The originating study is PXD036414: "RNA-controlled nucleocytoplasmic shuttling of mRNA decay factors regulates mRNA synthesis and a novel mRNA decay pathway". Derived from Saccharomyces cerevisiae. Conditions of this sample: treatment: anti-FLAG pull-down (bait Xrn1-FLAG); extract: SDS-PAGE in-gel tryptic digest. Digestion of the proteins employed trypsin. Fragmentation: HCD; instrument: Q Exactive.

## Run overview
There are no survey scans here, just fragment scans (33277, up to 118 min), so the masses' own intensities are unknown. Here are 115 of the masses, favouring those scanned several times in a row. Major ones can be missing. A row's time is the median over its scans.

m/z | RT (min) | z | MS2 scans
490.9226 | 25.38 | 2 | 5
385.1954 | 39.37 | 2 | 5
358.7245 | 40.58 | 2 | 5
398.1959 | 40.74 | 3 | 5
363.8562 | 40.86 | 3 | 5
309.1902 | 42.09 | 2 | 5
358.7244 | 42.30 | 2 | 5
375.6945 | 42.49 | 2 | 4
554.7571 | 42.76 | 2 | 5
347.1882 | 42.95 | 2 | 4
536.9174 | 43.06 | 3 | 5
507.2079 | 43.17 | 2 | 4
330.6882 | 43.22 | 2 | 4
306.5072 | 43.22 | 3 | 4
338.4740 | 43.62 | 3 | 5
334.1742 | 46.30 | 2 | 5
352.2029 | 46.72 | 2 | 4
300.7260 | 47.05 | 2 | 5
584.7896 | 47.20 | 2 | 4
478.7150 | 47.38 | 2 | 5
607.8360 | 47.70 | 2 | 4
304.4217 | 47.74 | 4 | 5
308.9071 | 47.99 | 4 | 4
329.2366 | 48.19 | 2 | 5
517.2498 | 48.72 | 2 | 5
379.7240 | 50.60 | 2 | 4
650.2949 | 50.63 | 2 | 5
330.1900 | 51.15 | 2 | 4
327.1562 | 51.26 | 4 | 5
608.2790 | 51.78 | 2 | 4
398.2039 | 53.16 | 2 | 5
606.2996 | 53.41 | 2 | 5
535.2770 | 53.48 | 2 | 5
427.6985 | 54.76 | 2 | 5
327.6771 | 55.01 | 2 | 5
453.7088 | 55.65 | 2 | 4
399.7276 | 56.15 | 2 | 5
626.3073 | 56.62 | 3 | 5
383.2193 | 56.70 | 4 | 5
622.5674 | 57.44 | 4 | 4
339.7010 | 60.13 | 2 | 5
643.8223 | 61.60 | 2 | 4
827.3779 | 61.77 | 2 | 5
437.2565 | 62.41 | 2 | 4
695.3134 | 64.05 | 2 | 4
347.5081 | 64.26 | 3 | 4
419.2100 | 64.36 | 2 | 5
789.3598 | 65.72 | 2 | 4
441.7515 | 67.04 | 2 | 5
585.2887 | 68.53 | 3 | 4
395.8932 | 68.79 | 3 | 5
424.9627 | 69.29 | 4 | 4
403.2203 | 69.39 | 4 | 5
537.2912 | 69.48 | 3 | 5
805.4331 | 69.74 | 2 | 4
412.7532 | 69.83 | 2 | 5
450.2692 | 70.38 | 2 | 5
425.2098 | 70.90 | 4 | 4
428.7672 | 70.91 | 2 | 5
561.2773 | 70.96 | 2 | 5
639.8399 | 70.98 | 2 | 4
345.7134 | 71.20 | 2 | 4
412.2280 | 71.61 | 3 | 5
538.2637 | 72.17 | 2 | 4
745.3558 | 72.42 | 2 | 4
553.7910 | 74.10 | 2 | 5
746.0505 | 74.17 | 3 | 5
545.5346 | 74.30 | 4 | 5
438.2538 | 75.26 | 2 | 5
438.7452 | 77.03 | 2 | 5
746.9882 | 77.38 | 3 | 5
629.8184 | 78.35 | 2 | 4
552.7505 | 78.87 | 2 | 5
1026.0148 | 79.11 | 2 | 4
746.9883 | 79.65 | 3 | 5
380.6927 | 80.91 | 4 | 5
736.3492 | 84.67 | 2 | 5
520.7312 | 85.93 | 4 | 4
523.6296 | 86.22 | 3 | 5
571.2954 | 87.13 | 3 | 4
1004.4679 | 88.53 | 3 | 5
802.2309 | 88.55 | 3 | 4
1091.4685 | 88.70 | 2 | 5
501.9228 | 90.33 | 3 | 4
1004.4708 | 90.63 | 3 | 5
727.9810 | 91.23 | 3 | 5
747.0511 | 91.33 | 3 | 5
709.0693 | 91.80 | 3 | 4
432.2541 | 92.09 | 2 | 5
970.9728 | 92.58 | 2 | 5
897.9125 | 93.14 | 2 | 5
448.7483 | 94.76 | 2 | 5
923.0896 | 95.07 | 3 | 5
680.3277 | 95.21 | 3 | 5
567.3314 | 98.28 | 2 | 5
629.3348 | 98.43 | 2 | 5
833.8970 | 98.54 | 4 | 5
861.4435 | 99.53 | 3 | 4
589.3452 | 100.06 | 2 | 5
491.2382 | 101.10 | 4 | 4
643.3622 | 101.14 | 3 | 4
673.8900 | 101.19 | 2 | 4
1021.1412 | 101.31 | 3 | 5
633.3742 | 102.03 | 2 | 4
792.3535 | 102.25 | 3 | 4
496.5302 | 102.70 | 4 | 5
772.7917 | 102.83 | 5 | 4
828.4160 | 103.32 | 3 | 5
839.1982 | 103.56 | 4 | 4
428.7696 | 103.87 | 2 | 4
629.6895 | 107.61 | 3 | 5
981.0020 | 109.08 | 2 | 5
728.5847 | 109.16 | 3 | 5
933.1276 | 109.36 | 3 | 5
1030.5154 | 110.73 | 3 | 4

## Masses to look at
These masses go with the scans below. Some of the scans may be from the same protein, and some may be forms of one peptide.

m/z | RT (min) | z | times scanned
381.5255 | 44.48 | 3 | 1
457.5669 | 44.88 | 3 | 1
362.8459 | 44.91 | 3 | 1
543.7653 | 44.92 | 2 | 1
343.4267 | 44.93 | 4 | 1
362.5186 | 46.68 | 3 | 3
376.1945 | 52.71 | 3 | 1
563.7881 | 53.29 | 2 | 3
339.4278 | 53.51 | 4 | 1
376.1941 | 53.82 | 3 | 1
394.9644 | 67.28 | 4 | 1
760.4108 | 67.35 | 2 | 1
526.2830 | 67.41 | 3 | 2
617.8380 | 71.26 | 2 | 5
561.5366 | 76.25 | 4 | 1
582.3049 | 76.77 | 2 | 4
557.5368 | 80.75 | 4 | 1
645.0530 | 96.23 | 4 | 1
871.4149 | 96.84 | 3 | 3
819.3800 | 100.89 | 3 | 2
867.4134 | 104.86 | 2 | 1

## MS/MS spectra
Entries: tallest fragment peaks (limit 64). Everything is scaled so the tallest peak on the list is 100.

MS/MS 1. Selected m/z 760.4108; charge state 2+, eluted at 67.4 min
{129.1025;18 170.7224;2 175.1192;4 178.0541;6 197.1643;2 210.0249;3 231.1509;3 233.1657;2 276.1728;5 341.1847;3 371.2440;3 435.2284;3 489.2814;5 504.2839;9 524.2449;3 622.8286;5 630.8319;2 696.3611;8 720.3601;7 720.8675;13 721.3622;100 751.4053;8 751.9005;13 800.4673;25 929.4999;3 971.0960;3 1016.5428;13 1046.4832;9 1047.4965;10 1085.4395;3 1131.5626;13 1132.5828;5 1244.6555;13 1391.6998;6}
Best match: KFLDSEPTIGKER
Estimated probability: 99%
Source protein: 5'-3' exoribonuclease 1 (XRN1, P22147)
Peak annotations: [(175.12, "y1"), (276.17, "b2"), (371.24, "b3-H2O"), (489.28, "y4"), (504.28, "b4"), (622.83, "y11++"), (696.36, "y12++"), (720.36, "b6"), (751.41, "prec-H2O++"), (751.90, "prec-NH3++"), (800.47, "y7"), (929.50, "y8"), (1016.54, "y9"), (1131.56, "y10"), (1244.66, "y11"), (1391.70, "y12")]

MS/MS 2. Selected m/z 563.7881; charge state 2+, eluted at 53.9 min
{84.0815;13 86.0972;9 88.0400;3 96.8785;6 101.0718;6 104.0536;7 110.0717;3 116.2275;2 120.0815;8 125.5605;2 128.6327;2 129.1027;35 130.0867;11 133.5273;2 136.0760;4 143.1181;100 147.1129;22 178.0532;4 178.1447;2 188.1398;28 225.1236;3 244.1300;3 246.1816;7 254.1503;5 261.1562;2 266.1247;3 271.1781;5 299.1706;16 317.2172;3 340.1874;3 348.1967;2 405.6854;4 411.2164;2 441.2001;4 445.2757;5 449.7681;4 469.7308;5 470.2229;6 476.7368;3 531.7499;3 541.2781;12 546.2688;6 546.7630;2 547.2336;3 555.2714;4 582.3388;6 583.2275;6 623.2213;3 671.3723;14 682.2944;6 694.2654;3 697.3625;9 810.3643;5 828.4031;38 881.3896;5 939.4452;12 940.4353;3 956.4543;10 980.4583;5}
Best match: [Carbamidomethyl]-LQMDHQAVK
Estimated probability: 85%
Alternative assignments: none of these, 15%
Source protein: 5'-3' exoribonuclease 1 (XRN1, P22147)
Peak annotations: [(84.08, "imm K-NH3"), (86.10, "imm L/I"), (88.04, "imm D"), (101.07, "imm Q"), (104.05, "imm M"), (110.07, "imm H"), (129.10, "y1-H2O"), (130.09, "y1-NH3"), (143.12, "a1"), (147.11, "y1"), (246.18, "y2"), (266.12, "internal-HQ"), (271.18, "a2"), (299.17, "b2"), (317.22, "y3"), (405.69, "b6++"), (441.20, "b7++"), (445.28, "y4"), (469.73, "y8-H2O++"), (470.22, "y8-NH3++"), (555.27, "prec-NH3++"), (582.34, "y5"), (682.29, "b5"), (697.36, "y6"), (810.36, "b6"), (828.40, "y7"), (881.39, "b7"), (939.45, "y8-NH3"), (956.45, "y8"), (980.46, "b8")]

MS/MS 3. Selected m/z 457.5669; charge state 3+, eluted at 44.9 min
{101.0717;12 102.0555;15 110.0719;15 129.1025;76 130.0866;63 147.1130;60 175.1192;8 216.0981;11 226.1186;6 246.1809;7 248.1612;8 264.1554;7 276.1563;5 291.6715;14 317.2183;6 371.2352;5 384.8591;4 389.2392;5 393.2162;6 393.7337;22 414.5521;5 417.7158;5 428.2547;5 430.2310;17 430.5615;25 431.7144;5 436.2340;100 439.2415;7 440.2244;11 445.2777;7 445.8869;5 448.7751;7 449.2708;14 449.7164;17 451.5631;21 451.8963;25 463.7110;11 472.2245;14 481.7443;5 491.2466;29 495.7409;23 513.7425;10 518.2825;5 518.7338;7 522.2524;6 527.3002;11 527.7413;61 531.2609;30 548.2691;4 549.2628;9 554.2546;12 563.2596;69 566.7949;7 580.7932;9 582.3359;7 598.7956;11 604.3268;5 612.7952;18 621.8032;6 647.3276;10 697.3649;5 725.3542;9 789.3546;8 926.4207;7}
Relative to scan 2, the neutral mass is about 244.12 Da heavier. The peaks in common include scan 2's y1, y2, y3, y4, y5 and y6. Moved by the same mass, divided by the ion's charge: scan 2's b5 to 926.42 (b7 here), b6++ to 527.74 (b8++ here), b7++ to 563.26 (b9++ here).
Best match: ERLQM[Oxidation]DHQAVK
Estimated probability: 99%
Source protein: 5'-3' exoribonuclease 1 (XRN1, P22147)
Peak annotations: [(101.07, "imm Q"), (102.06, "a1"), (110.07, "imm H"), (129.10, "y1-H2O"), (130.09, "y1-NH3"), (147.11, "y1"), (246.18, "y2"), (291.67, "y5++"), (317.22, "y3"), (414.55, "y10+++"), (428.25, "y4-NH3"), (436.23, "prec-CH4SO+++"), (445.28, "y4"), (451.56, "prec-H2O+++"), (451.90, "prec-NH3+++"), (463.71, "b7++"), (518.73, "b8-H2O++"), (527.30, "b4"), (527.74, "b8++"), (554.25, "b9-H2O++"), (563.26, "b9++"), (582.34, "y5"), (612.80, "b10++"), (697.36, "y6"), (725.35, "b6-CH4SO"), (789.35, "b6"), (926.42, "b7")]

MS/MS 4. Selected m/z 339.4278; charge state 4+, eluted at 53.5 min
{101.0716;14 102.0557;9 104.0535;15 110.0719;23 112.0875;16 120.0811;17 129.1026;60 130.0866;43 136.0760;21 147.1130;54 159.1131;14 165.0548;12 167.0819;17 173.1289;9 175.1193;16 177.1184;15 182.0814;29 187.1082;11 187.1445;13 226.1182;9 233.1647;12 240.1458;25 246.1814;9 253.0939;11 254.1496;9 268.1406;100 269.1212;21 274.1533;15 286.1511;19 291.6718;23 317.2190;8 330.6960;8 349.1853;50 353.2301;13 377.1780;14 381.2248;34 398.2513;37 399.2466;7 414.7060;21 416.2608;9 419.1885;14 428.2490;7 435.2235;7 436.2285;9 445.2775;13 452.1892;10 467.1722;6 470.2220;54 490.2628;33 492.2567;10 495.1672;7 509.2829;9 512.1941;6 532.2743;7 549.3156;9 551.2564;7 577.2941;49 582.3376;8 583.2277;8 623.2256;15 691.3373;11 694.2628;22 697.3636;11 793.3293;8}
Relative to scan 3, this peptide measures about 16.00 Da lighter. The peaks in common include scan 3's y1, y2, y3, y4, y5, y5++ and y6.
Best match: ERLQMDHQAVK
Estimated probability: 99%
Source protein: 5'-3' exoribonuclease 1 (XRN1, P22147)
Peak annotations: [(101.07, "imm Q"), (102.06, "a1"), (104.05, "imm M"), (110.07, "imm H"), (112.09, "imm R-NH3"), (129.10, "y1-H2O"), (130.09, "y1-NH3"), (147.11, "y1"), (159.11, "y3++"), (246.18, "y2"), (253.09, "internal-DH"), (268.14, "b2-H2O"), (269.12, "b2-NH3"), (286.15, "b2"), (291.67, "y5++"), (317.22, "y3"), (349.19, "y6++"), (381.22, "b3-H2O"), (398.25, "internal-RLQ"), (414.71, "y7++"), (428.25, "y4-NH3"), (436.23, "internal-HQAV"), (445.28, "y4"), (452.19, "internal-DHQA"), (470.22, "y8-NH3++"), (509.28, "b4-H2O"), (512.19, "internal-QMDH"), (582.34, "y5"), (697.36, "y6")]

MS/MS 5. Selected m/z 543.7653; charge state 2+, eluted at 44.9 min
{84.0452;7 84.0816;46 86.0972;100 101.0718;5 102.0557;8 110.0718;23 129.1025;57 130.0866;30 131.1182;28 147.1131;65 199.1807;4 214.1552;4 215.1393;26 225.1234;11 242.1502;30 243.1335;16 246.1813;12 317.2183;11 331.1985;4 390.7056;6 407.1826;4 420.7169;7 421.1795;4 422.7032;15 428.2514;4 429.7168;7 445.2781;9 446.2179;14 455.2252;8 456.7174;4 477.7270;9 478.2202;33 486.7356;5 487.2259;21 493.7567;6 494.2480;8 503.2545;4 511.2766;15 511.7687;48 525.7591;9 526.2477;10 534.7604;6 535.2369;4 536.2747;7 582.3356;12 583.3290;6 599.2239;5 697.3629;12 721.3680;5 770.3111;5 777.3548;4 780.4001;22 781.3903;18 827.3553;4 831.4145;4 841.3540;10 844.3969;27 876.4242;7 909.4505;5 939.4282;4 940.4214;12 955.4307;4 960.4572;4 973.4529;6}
Compared with scan 2, the neutral mass is about 40.05 Da lighter. The peaks in common include scan 2's y1, y2, y3, y4, y5 and y6. Moved by the same mass, divided by the ion's charge: that scan's b6 to 770.31, b7 to 841.35, b7++ to 421.18, b8 to 940.42.
Best match: LQ[Deamidated]M[Oxidation]DHQAVK
Estimated probability: 99%
Source protein: 5'-3' exoribonuclease 1 (XRN1, P22147)
Peak annotations: [(84.05, "imm Q-NH3"), (84.08, "imm K-NH3"), (86.10, "imm L/I"), (101.07, "imm Q"), (110.07, "imm H"), (129.10, "y1-H2O"), (130.09, "y1-NH3"), (147.11, "y1"), (215.14, "a2"), (225.12, "b2-H2O"), (243.13, "b2"), (246.18, "y2"), (317.22, "y3"), (390.71, "y7-CH4SO++"), (421.18, "b7++"), (422.70, "y7++"), (428.25, "y4-NH3"), (445.28, "y4"), (455.23, "y8-CH4SO++"), (478.22, "y8-H2O++"), (487.23, "y8++"), (511.77, "prec-CH4SO++"), (534.76, "prec-H2O++"), (582.34, "y5"), (697.36, "y6"), (770.31, "b6"), (777.35, "b7-CH4SO"), (780.40, "y7-CH4SO"), (841.35, "b7"), (844.40, "y7"), (876.42, "b8-CH4SO"), (940.42, "b8"), (955.43, "y8-H2O")]

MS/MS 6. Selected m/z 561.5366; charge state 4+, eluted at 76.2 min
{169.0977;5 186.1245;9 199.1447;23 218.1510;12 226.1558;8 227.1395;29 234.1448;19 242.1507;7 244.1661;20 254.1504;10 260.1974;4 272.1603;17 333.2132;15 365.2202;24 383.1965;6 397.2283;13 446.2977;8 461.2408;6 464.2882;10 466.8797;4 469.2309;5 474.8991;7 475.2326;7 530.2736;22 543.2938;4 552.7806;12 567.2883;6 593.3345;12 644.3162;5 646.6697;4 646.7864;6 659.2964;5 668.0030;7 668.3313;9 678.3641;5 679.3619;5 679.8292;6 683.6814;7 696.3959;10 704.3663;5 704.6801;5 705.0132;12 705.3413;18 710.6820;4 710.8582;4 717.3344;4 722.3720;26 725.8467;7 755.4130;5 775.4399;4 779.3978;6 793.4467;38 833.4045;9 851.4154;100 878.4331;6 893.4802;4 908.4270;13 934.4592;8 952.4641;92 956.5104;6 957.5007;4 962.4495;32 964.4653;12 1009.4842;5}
Best match: no reliable match

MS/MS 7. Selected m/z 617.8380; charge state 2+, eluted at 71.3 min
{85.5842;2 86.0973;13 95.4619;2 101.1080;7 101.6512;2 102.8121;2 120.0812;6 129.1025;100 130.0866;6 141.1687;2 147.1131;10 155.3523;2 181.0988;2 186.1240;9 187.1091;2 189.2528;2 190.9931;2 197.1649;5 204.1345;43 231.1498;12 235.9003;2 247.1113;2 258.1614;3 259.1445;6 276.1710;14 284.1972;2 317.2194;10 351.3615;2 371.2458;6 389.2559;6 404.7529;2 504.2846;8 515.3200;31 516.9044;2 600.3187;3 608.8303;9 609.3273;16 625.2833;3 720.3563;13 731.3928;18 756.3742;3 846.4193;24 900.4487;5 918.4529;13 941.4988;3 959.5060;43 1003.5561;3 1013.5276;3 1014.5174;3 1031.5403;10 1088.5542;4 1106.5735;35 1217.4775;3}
Against scan 1, the neutral mass is about 285.15 Da lighter. The peaks in common include that scan's b2, b4 and b6. Moved by the same mass: that scan's y4 to 204.13 (y2 here), y7 to 515.32 (y5 here), y9 to 731.39 (y7 here), y10 to 846.42 (y8 here), y11 to 959.51 (y9 here).
Best match: KFLDSEPTIGK
Estimated probability: 99%
Source protein: 5'-3' exoribonuclease 1 (XRN1, P22147)
Peak annotations: [(86.10, "imm L/I"), (101.11, "a1"), (120.08, "imm F"), (129.10, "y1-H2O"), (130.09, "y1-NH3"), (147.11, "y1"), (186.12, "y2-H2O"), (187.11, "y2-NH3"), (204.13, "y2"), (258.16, "y5++"), (259.14, "b2-NH3"), (276.17, "b2"), (317.22, "y3"), (371.25, "b3-H2O"), (389.26, "b3"), (504.28, "b4"), (515.32, "y5"), (608.83, "prec-H2O++"), (609.33, "prec-NH3++"), (720.36, "b6"), (731.39, "y7"), (846.42, "y8"), (900.45, "b8-H2O"), (918.45, "b8"), (941.50, "y9-H2O"), (959.51, "y9"), (1013.53, "b9-H2O"), (1014.52, "b9-NH3"), (1031.54, "b9"), (1088.55, "b10"), (1106.57, "y10")]

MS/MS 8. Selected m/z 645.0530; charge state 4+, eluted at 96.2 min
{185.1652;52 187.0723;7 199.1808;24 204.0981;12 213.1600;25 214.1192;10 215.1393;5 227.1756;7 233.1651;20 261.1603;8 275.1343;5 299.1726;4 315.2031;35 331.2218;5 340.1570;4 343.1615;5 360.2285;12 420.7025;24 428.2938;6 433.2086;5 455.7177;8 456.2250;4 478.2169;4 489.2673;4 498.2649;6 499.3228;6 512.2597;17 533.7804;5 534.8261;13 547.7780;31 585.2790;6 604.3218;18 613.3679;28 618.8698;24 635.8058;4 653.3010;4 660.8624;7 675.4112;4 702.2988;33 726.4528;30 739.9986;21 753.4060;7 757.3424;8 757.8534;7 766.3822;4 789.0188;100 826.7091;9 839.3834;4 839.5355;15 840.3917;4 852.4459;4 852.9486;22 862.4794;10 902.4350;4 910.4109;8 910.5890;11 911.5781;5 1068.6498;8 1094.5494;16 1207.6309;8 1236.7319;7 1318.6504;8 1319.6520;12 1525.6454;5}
Best match: VIFLGDYAYGGETTIDGYSSDRR and a sodium ion in place of a proton (+21.982 Da), position not fixed by the fragments
Estimated probability: 40%
Alternative assignments: none of these, 60%
Source protein: 5'-3' exoribonuclease 1 (XRN1, P22147), if the peptide is right
Peak annotations: [(185.17, "a2"), (213.16, "b2"), (331.22, "y2"), (360.23, "b3"), (420.70, "y7++"), (478.22, "y8++"), (585.28, "y10++"), (635.81, "y11++"), (702.30, "y19+++"), (740.00, "y20+++"), (757.34, "y14++"), (789.02, "y21+++"), (826.71, "y22+++"), (840.39, "y7")]

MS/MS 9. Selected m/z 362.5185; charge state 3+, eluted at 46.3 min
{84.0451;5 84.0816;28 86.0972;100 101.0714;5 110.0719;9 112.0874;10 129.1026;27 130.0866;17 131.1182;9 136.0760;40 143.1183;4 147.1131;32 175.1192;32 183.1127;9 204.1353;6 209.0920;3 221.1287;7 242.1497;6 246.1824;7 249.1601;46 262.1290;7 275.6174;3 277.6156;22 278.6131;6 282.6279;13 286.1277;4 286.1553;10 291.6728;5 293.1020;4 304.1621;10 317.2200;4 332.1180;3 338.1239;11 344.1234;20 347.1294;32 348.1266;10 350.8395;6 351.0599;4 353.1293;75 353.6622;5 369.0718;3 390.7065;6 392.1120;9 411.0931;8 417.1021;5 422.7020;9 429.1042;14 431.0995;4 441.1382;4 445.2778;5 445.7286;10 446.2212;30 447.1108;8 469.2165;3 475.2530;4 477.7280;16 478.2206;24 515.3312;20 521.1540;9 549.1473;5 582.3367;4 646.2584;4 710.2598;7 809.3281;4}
Against scan 5, the neutral mass is about 0.98 Da lighter. Recurring here: scan 5's y1, y2, y3, y4, y5 and y7++. Shifted by that mass: scan 5's b2 to 242.15.
Best match: LQM[Oxidation]DHQAVK
Estimated probability: 99%
Source protein: 5'-3' exoribonuclease 1 (XRN1, P22147)
Peak annotations: [(84.05, "imm Q-NH3"), (84.08, "imm K-NH3"), (86.10, "imm L/I"), (101.07, "imm Q"), (110.07, "imm H"), (129.10, "y1-H2O"), (130.09, "y1-NH3"), (147.11, "y1"), (242.15, "b2"), (246.18, "y2"), (291.67, "y5++"), (317.22, "y3"), (390.71, "y7-CH4SO++"), (422.70, "y7++"), (445.28, "y4"), (477.73, "y8-H2O++"), (478.22, "y8-NH3++"), (582.34, "y5")]

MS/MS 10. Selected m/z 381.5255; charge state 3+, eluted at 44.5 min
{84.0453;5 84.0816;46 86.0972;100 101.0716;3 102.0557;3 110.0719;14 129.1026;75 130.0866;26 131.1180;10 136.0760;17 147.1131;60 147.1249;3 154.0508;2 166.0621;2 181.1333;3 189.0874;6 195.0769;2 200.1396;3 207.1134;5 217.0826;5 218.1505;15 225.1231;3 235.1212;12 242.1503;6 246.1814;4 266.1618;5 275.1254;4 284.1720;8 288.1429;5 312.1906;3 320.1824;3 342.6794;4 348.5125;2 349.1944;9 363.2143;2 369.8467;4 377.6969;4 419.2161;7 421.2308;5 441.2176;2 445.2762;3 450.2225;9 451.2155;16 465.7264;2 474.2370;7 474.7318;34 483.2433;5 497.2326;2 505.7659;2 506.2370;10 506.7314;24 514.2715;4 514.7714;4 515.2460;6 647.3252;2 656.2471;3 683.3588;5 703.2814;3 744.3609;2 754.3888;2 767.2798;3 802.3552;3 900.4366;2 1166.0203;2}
Compared with scan 9, the neutral mass is about 57.02 Da heavier. Recurring here: that scan's b2, y1, y2 and y4. Moved by the same mass, divided by the ion's charge: scan 9's y5++ to 320.18, y7++ to 451.22.
Best match: LQM[Oxidation]DH[Carbamidomethyl]QAVK
Estimated probability: 70%
Alternative assignments: none of these, 30%
Source protein: 5'-3' exoribonuclease 1 (XRN1, P22147), if the peptide is right
Peak annotations: [(84.05, "imm Q-NH3"), (84.08, "imm K-NH3"), (86.10, "imm L/I"), (101.07, "imm Q"), (110.07, "imm H"), (129.10, "y1-H2O"), (130.09, "y1-NH3"), (147.11, "y1"), (225.12, "b2-NH3"), (242.15, "b2"), (246.18, "y2"), (320.18, "y5++"), (377.70, "y6++"), (419.22, "y7-CH4SO++"), (445.28, "y4"), (451.22, "y7++"), (483.24, "y8-CH4SO++"), (506.24, "y8-H2O++"), (506.73, "y8-NH3++"), (515.25, "y8++"), (754.39, "y6")]

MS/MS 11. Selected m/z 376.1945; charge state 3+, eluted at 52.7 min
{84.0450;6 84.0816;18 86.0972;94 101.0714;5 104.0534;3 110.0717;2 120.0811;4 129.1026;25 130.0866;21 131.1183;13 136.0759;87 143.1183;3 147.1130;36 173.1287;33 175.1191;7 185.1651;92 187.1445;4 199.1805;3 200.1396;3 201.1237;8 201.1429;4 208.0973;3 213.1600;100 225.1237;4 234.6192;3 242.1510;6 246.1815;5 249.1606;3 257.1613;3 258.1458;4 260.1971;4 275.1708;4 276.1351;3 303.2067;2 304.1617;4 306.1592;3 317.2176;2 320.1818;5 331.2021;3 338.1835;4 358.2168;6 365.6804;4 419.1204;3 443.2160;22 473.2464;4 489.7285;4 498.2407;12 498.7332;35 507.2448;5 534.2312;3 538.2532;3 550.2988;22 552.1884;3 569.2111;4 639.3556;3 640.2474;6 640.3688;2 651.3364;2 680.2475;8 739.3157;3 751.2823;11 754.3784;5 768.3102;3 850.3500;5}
The same neutral mass as scan 2, at another charge. A modification may sit on another residue here, which would move the fragments between the two sites. Recurring here: scan 2's y1, y2 and y3.
Best match: LQMDH[Carbamidomethyl]QAVK
Estimated probability: 75%
Alternative assignments: none of these, 25%
Source protein: 5'-3' exoribonuclease 1 (XRN1, P22147), if the peptide is right
Peak annotations: [(84.05, "imm Q-NH3"), (84.08, "imm K-NH3"), (86.10, "imm L/I"), (101.07, "imm Q"), (104.05, "imm M"), (110.07, "imm H"), (129.10, "y1-H2O"), (130.09, "y1-NH3"), (147.11, "y1"), (225.12, "b2-NH3"), (242.15, "b2"), (246.18, "y2"), (317.22, "y3"), (320.18, "y5++"), (443.22, "y7++"), (498.24, "y8-H2O++"), (498.73, "y8-NH3++"), (507.24, "y8++"), (569.21, "internal-QMDH[Carbamidomethyl]"), (639.36, "y5"), (754.38, "y6")]

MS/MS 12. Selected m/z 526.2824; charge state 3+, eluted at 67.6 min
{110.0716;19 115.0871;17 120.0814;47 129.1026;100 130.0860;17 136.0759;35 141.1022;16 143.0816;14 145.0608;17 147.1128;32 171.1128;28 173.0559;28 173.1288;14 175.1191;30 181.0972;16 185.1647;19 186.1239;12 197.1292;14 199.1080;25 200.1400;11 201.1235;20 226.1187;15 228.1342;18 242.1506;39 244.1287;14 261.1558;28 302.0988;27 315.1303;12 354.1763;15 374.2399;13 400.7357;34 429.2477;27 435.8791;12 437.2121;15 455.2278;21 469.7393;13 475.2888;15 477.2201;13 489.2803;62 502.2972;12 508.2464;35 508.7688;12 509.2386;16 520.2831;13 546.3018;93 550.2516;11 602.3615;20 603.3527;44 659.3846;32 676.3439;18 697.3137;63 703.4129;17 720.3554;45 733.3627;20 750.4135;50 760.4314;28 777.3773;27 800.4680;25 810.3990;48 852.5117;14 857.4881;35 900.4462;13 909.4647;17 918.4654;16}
Against scan 1, the neutral mass is about 57.02 Da heavier. Shared peaks include scan 1's b6 and y1. Shifted by that mass: scan 1's y4 to 546.30, y7 to 857.49.
Best match: KFLDSEPTIGK[Carbamidomethyl]ER
Estimated probability: 55%
Alternative assignments: KFLDSEPTIGKE[Carbamidomethyl]R, 20%; none of these, 25%
The doubt is over which residue is modified.
Source protein: 5'-3' exoribonuclease 1 (XRN1, P22147), if the peptide is right
Peak annotations, taking the likeliest candidate: [(120.08, "imm F"), (175.12, "y1"), (186.12, "b3-H2O++"), (244.13, "b4-NH3++"), (429.25, "y7++"), (489.28, "y3"), (520.28, "prec-H2O+++"), (546.30, "y4"), (659.38, "y5"), (720.36, "b6"), (760.43, "y6"), (857.49, "y7"), (900.45, "b8-H2O"), (918.47, "b8")]

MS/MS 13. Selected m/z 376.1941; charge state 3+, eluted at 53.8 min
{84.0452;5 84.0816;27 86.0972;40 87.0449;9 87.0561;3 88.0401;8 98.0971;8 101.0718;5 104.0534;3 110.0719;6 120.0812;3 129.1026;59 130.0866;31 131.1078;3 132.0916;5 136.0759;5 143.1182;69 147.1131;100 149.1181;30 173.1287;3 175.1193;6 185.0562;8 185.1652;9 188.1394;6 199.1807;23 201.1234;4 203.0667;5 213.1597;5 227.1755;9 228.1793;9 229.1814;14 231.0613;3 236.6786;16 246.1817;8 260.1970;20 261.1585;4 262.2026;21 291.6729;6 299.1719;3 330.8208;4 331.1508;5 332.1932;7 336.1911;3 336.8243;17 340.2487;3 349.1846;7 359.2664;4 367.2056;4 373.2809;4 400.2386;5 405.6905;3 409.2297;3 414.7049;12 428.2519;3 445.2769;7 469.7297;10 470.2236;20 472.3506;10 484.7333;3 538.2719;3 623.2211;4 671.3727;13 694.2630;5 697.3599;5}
The same neutral mass as scan 2, at another charge and at about the same time. Recurring here: scan 2's b2, y1, y2, y4 and y6.
Best match: [Carbamidomethyl]-LQMDHQAVK
Estimated probability: 75%
Alternative assignments: none of these, 25%
Source protein: 5'-3' exoribonuclease 1 (XRN1, P22147), if the peptide is right
Peak annotations: [(84.05, "imm Q-NH3"), (84.08, "imm K-NH3"), (86.10, "imm L/I"), (88.04, "imm D"), (101.07, "imm Q"), (104.05, "imm M"), (110.07, "imm H"), (129.10, "y1-H2O"), (130.09, "y1-NH3"), (143.12, "a1"), (147.11, "y1"), (246.18, "y2"), (291.67, "y5++"), (299.17, "b2"), (349.18, "y6++"), (414.70, "y7++"), (428.25, "y4-NH3"), (445.28, "y4"), (469.73, "y8-H2O++"), (470.22, "y8-NH3++"), (697.36, "y6")]

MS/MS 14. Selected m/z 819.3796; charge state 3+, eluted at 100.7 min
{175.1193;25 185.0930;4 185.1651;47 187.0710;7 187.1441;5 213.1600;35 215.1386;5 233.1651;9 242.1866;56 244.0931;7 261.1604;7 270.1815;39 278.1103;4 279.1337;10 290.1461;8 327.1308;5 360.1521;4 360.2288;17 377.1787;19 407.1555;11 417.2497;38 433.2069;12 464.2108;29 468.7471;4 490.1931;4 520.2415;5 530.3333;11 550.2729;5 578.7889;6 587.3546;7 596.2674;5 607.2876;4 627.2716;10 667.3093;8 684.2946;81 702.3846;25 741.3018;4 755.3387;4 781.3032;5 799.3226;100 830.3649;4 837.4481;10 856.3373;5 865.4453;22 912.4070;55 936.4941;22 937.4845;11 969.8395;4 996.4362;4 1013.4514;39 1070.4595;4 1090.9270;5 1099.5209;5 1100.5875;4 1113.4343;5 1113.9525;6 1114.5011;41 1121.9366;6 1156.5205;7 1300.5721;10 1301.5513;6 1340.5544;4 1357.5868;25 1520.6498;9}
Best match: [Carbamidomethyl]-VIFLGDYAYGGETTIDGYSSDR
Estimated probability: 65%
Alternative assignments: none of these, 35%
Source protein: 5'-3' exoribonuclease 1 (XRN1, P22147), if the peptide is right
Peak annotations: [(175.12, "y1"), (187.07, "internal-GE"), (187.14, "internal-TI-CO"), (215.14, "internal-TI"), (233.17, "internal-IF-CO"), (242.19, "a2"), (244.09, "internal-GGE"), (261.16, "internal-IF"), (270.18, "b2"), (290.15, "y2"), (360.15, "y3-NH3"), (377.18, "y3"), (407.16, "internal-GDYA"), (417.25, "b3"), (433.21, "internal-FLGD"), (464.21, "y4"), (530.33, "b4"), (587.35, "b5"), (627.27, "y5"), (684.29, "y6"), (702.38, "b6"), (799.32, "y7"), (837.45, "a7"), (865.45, "b7"), (912.41, "y8"), (996.44, "y9-NH3"), (1013.45, "y9"), (1114.50, "y10"), (1300.57, "y12"), (1340.55, "y13-NH3"), (1357.59, "y13"), (1520.65, "y14")]

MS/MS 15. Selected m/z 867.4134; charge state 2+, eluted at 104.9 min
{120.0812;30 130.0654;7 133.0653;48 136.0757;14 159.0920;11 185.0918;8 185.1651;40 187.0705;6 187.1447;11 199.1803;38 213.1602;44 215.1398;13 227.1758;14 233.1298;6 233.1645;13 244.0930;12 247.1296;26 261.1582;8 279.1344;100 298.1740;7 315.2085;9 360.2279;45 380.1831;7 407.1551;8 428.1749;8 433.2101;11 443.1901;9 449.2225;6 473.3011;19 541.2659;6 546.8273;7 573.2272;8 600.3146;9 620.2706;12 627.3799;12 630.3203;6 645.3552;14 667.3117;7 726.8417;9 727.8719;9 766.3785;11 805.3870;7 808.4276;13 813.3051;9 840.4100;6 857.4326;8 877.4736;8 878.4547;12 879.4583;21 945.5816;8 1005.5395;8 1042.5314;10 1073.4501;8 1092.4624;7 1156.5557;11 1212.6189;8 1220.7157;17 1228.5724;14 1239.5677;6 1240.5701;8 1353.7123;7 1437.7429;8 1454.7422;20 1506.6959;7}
Best match: VIFLGDYAYGGETTID
Estimated probability: 99%
Source protein: 5'-3' exoribonuclease 1 (XRN1, P22147)
Peak annotations: [(120.08, "imm F"), (136.08, "imm Y"), (185.17, "a2"), (213.16, "b2"), (244.09, "internal-GGE"), (247.13, "y2"), (360.23, "b3"), (407.16, "internal-GDYA"), (433.21, "internal-FLGD"), (449.22, "y4"), (645.36, "b6"), (808.43, "b7"), (879.46, "b8"), (1042.53, "b9"), (1156.56, "b11")]

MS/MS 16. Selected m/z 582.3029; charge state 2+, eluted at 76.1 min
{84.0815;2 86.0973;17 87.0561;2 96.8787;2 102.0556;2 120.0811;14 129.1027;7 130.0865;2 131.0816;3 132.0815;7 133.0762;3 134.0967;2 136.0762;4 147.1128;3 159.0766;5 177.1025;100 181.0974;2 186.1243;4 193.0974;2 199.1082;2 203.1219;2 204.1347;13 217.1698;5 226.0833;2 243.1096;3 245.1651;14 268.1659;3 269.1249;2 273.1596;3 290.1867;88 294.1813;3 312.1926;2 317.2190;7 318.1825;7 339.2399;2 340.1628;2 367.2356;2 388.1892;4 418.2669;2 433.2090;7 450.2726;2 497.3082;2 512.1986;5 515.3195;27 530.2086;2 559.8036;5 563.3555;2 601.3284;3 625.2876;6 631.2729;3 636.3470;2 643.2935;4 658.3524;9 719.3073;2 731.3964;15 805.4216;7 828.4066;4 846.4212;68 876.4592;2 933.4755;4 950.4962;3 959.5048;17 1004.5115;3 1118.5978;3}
Relative to scan 7, this peptide measures about 71.07 Da lighter. The peaks in common include scan 7's y1, y2, y3, y5, y7, y8 and y9. Moved by the same mass: scan 7's b3 to 318.18 (b2 here), b4 to 433.21 (b3 here).
Best match: [Carbamidomethyl]-FLDSEPTIGK
Estimated probability: 80%
Alternative assignments: none of these, 20%
Source protein: 5'-3' exoribonuclease 1 (XRN1, P22147), if the peptide is right
Peak annotations: [(84.08, "imm K-NH3"), (86.10, "imm L/I"), (102.06, "imm E"), (120.08, "imm F"), (129.10, "y1-H2O"), (130.09, "y1-NH3"), (147.11, "y1"), (177.10, "a1"), (181.10, "internal-PT-H2O"), (186.12, "y2-H2O"), (199.11, "internal-PT"), (204.13, "y2"), (290.19, "a2"), (294.18, "internal-PTI-H2O"), (312.19, "internal-PTI"), (317.22, "y3"), (318.18, "b2"), (418.27, "y4"), (433.21, "b3"), (497.31, "y5-H2O"), (515.32, "y5"), (631.27, "b5-H2O"), (731.40, "y7"), (828.41, "y8-H2O"), (846.42, "y8"), (959.50, "y9")]

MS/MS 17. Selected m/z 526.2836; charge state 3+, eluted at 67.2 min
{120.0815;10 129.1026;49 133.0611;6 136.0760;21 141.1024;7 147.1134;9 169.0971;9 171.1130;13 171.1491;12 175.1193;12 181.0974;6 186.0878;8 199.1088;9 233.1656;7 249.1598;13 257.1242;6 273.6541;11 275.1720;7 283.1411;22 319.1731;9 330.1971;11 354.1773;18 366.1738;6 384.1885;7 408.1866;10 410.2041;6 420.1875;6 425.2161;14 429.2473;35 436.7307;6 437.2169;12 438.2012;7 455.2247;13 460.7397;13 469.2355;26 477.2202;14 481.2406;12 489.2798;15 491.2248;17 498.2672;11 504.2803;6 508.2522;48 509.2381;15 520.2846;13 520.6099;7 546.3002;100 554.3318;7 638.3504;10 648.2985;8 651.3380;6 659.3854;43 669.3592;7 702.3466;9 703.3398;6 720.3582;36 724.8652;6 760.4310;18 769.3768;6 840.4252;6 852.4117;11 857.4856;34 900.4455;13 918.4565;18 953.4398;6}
Relative to scan 1, the neutral mass is about 57.02 Da heavier. The peaks in common include scan 1's b4, b6 and y1. Shifted by that mass, divided by the ion's charge: that scan's y4 to 546.30, y7 to 857.49, y11++ to 651.34.
Best match: KFLDSEPTIGK[Carbamidomethyl]ER
Estimated probability: 55%
Alternative assignments: KFLDSEPTIGKE[Carbamidomethyl]R, 20%; none of these, 25%
The doubt is over which residue is modified.
Source protein: 5'-3' exoribonuclease 1 (XRN1, P22147), if the peptide is right
Peak annotations, taking the likeliest candidate: [(120.08, "imm F"), (171.11, "internal-IG"), (175.12, "y1"), (181.10, "internal-PT-H2O"), (199.11, "internal-PT"), (273.65, "y4++"), (330.20, "y5++"), (429.25, "y7++"), (489.28, "y3"), (504.28, "b4"), (520.28, "prec-H2O+++"), (520.61, "prec-NH3+++"), (546.30, "y4"), (554.33, "internal-PTIGK[Carbamidomethyl]"), (651.34, "y11++"), (659.39, "y5"), (702.35, "b6-H2O"), (703.34, "b6-NH3"), (720.36, "b6"), (760.43, "y6"), (857.49, "y7"), (900.45, "b8-H2O"), (918.46, "b8")]

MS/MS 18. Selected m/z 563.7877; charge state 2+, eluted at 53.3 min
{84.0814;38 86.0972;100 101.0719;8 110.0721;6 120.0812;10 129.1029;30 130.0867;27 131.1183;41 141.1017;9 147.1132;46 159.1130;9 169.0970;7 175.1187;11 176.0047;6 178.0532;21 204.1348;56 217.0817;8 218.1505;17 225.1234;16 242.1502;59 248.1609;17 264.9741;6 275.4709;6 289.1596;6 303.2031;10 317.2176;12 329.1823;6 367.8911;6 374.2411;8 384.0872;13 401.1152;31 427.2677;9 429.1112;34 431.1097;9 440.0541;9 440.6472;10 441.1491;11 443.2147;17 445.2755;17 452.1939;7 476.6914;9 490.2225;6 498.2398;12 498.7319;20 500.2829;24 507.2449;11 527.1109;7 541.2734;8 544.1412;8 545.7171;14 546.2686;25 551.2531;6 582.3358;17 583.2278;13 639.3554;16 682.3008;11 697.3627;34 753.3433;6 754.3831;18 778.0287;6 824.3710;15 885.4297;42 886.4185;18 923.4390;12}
Best match: no peptide assigned

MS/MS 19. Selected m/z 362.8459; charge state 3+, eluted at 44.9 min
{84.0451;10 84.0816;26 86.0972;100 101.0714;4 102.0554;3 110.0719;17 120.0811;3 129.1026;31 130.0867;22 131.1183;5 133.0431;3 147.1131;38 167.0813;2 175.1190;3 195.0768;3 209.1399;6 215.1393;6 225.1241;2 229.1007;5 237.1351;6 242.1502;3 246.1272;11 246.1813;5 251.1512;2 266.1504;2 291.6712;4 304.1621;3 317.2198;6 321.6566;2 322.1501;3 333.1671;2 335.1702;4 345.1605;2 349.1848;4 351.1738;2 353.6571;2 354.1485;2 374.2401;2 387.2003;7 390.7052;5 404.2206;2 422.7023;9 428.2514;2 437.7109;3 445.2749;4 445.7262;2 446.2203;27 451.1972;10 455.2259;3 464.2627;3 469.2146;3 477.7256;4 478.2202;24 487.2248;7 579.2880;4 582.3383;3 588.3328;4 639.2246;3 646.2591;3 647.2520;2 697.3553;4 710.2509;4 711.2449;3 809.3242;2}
Same neutral mass as scan 5, in a different charge state and at about the same time. Shared peaks include scan 5's y1, y2, y3, y4, y5, y6, y7++ and y8++.
Best match: LQ[Deamidated]M[Oxidation]DHQAVK
Estimated probability: 95%
Source protein: 5'-3' exoribonuclease 1 (XRN1, P22147)
Peak annotations: [(84.05, "imm Q-NH3"), (84.08, "imm K-NH3"), (86.10, "imm L/I"), (101.07, "imm Q"), (110.07, "imm H"), (129.10, "y1-H2O"), (130.09, "y1-NH3"), (147.11, "y1"), (215.14, "a2"), (225.12, "b2-H2O"), (246.18, "y2"), (291.67, "y5++"), (317.22, "y3"), (349.18, "y6++"), (390.71, "y7-CH4SO++"), (422.70, "y7++"), (428.25, "y4-NH3"), (445.27, "y4"), (455.23, "y8-CH4SO++"), (478.22, "y8-H2O++"), (487.22, "y8++"), (582.34, "y5"), (697.36, "y6")]

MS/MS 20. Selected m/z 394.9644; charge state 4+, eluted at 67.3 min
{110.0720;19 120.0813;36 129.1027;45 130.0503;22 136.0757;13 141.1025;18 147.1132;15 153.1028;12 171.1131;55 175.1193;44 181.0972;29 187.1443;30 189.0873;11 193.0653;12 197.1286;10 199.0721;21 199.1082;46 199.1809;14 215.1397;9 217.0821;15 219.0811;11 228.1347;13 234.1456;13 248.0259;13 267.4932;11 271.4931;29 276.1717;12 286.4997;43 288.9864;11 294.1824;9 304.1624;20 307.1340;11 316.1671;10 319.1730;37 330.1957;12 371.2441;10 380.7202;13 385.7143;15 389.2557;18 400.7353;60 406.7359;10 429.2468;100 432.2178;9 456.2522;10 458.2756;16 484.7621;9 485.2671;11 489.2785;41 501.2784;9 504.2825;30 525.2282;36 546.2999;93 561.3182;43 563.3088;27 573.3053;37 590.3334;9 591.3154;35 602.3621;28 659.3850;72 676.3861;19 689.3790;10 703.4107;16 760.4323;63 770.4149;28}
Relative to scan 1, this peptide measures about 57.02 Da heavier. Shared peaks include scan 1's b2, b4 and y1. Shifted by that mass: that scan's y4 to 546.30.
Best match: KFLDSEPTIGK[Carbamidomethyl]ER
Estimated probability: 75%
Alternative assignments: none of these, 25%
Source protein: 5'-3' exoribonuclease 1 (XRN1, P22147), if the peptide is right
Peak annotations: [(120.08, "imm F"), (171.11, "internal-IG"), (175.12, "y1"), (181.10, "internal-PT-H2O"), (187.14, "internal-TI-CO"), (189.09, "internal-SE-CO"), (197.13, "internal-TI-H2O"), (199.07, "internal-SE-H2O"), (199.11, "internal-PT"), (215.14, "internal-TI"), (217.08, "internal-SE"), (276.17, "b2"), (286.50, "y7+++"), (304.16, "y2"), (330.20, "y5++"), (371.24, "b3-H2O"), (380.72, "y6++"), (389.26, "b3"), (429.25, "y7++"), (484.76, "y8-H2O++"), (489.28, "y3"), (504.28, "b4"), (546.30, "y4"), (573.31, "b5-H2O"), (591.32, "b5"), (659.39, "y5"), (760.43, "y6")]

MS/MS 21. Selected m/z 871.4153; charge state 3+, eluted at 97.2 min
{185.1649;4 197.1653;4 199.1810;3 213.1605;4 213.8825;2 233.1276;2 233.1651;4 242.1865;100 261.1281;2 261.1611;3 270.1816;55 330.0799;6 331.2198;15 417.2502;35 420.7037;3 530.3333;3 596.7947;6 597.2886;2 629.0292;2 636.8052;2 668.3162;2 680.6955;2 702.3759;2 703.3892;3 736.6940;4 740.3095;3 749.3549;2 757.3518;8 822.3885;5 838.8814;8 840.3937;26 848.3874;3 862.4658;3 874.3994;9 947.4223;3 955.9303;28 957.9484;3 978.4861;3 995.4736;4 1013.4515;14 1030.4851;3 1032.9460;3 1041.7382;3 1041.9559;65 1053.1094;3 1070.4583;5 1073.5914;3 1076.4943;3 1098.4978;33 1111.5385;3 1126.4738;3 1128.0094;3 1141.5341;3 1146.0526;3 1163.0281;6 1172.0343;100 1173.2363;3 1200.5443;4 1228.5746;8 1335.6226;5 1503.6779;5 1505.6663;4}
Best match: [Carbamidomethyl]-VIFLGDYAYGGETTIDGYSSDRR
Estimated probability: 85%
Alternative assignments: none of these, 15%
Source protein: 5'-3' exoribonuclease 1 (XRN1, P22147)
Peak annotations: [(233.17, "internal-IF-CO"), (242.19, "a2"), (261.16, "internal-IF"), (270.18, "b2"), (331.22, "y2"), (417.25, "b3"), (420.70, "y7++"), (530.33, "b4"), (757.35, "y14++"), (822.39, "y7-H2O"), (838.88, "y15++"), (840.39, "y7"), (874.40, "y16++"), (947.42, "y17-NH3++"), (955.93, "y17++"), (1013.45, "y18++"), (1032.95, "y19-H2O++"), (1041.96, "y19++"), (1098.50, "y20++"), (1163.03, "y21-H2O++"), (1172.03, "y21++"), (1228.57, "y22++")]

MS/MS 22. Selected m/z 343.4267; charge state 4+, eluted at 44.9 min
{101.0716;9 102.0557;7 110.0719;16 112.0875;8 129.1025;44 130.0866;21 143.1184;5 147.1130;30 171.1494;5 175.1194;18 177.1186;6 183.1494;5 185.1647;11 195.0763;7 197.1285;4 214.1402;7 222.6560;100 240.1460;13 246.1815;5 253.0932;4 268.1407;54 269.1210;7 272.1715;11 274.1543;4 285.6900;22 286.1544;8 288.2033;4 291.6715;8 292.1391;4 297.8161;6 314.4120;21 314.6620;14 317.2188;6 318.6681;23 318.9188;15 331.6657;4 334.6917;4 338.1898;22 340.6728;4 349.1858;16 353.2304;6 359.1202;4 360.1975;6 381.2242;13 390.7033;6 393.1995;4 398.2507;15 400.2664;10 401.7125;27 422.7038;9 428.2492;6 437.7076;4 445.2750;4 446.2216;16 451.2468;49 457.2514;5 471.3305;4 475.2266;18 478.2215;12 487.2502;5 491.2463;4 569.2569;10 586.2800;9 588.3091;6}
Same neutral mass as scan 3, at another charge and at about the same time. Recurring here: scan 3's y1, y2, y3, y4 and y5++.
Best match: ERLQM[Oxidation]DHQAVK
Estimated probability: 99%
Source protein: 5'-3' exoribonuclease 1 (XRN1, P22147)
Peak annotations: [(101.07, "imm Q"), (102.06, "a1"), (110.07, "imm H"), (112.09, "imm R-NH3"), (129.10, "y1-H2O"), (130.09, "y1-NH3"), (147.11, "y1"), (246.18, "y2"), (268.14, "b2-H2O"), (286.15, "b2"), (291.67, "y5++"), (317.22, "y3"), (340.67, "y6-NH3++"), (349.19, "y6++"), (381.22, "b3-H2O"), (390.70, "y7-CH4SO++"), (398.25, "internal-RLQ"), (422.70, "y7++"), (428.25, "y4-NH3"), (445.28, "y4"), (478.22, "y8-NH3++")]

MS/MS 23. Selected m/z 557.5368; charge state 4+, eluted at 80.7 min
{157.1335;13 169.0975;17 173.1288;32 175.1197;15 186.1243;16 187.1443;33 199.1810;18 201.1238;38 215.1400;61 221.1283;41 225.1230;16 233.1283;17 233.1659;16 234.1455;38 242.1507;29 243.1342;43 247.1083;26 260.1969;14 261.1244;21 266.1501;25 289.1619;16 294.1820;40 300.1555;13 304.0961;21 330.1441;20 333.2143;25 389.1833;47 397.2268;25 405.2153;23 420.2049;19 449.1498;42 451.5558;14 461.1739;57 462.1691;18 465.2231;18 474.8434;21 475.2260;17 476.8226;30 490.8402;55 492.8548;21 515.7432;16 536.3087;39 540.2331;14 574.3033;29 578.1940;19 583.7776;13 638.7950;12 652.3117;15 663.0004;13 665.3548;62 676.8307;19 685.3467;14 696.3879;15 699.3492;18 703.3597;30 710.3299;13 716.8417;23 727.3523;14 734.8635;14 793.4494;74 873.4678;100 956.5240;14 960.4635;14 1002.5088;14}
Best match: LQMDH[Carbamidomethyl]QAVKYYPSYIVSK
Estimated probability: 15%
Alternative assignments: LQMDHQAVK[Carbamidomethyl]YYPSYIVSK, 15%; LQMD[Carbamidomethyl]HQAVKYYPSYIVSK, 5%; none of these, 65%
The doubt is over which residue is modified.
Source protein: 5'-3' exoribonuclease 1 (XRN1, P22147), if the peptide is right
Peak annotations, taking the likeliest candidate: [(215.14, "y4-NH3++"), (225.12, "b2-NH3"), (234.15, "y2"), (242.15, "b2"), (333.21, "y3"), (397.23, "y7++"), (665.35, "y11-NH3++"), (696.39, "y6"), (793.45, "y7")]

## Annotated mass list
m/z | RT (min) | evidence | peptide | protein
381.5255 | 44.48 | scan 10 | LQM[Oxidation]DH[Carbamidomethyl]QAVK (uncertain) | XRN1, if the peptide is right
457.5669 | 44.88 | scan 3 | ERLQM[Oxidation]DHQAVK | XRN1
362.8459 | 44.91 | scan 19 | LQ[Deamidated]M[Oxidation]DHQAVK | XRN1
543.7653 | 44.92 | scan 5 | LQ[Deamidated]M[Oxidation]DHQAVK | XRN1
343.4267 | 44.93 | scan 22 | ERLQM[Oxidation]DHQAVK | XRN1
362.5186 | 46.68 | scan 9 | LQM[Oxidation]DHQAVK | XRN1
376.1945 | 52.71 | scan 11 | LQMDH[Carbamidomethyl]QAVK (uncertain) | XRN1, if the peptide is right
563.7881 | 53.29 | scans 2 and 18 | [Carbamidomethyl]-LQMDHQAVK | XRN1
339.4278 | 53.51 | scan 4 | ERLQMDHQAVK | XRN1
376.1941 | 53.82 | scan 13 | [Carbamidomethyl]-LQMDHQAVK (uncertain) | XRN1, if the peptide is right
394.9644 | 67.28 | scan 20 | KFLDSEPTIGK[Carbamidomethyl]ER (uncertain) | XRN1, if the peptide is right
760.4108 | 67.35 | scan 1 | KFLDSEPTIGKER | XRN1
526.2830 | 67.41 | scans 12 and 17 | KFLDSEPTIGK[Carbamidomethyl]ER (uncertain) | XRN1, if the peptide is right
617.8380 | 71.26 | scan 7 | KFLDSEPTIGK | XRN1
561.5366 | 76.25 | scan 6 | unlabelled | -
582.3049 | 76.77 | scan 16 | [Carbamidomethyl]-FLDSEPTIGK (uncertain) | XRN1, if the peptide is right
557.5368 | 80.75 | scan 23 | LQMDH[Carbamidomethyl]QAVKYYPSYIVSK (only a guess) | XRN1, if the peptide is right
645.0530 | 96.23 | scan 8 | VIFLGDYAYGGETTIDGYSSDRR + a sodium ion in place of a proton (+21.982 Da) (site open) (only a guess) | XRN1, if the peptide is right
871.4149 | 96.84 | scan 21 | [Carbamidomethyl]-VIFLGDYAYGGETTIDGYSSDRR | XRN1
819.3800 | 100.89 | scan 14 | [Carbamidomethyl]-VIFLGDYAYGGETTIDGYSSDR (uncertain) | XRN1, if the peptide is right
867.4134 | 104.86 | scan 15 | VIFLGDYAYGGETTID | XRN1

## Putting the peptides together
- Scans 1, 2, 3, 4, 5, 7, 9, 15, 19, 21 and 22: 6 peptides of 5'-3' exoribonuclease 1 (XRN1, P22147). These scans cover residues 929-951 and 959-980 of its 1528 residues. Scans 8, 10, 11, 12, 13, 14, 16, 17, 20 and 23 may belong here too.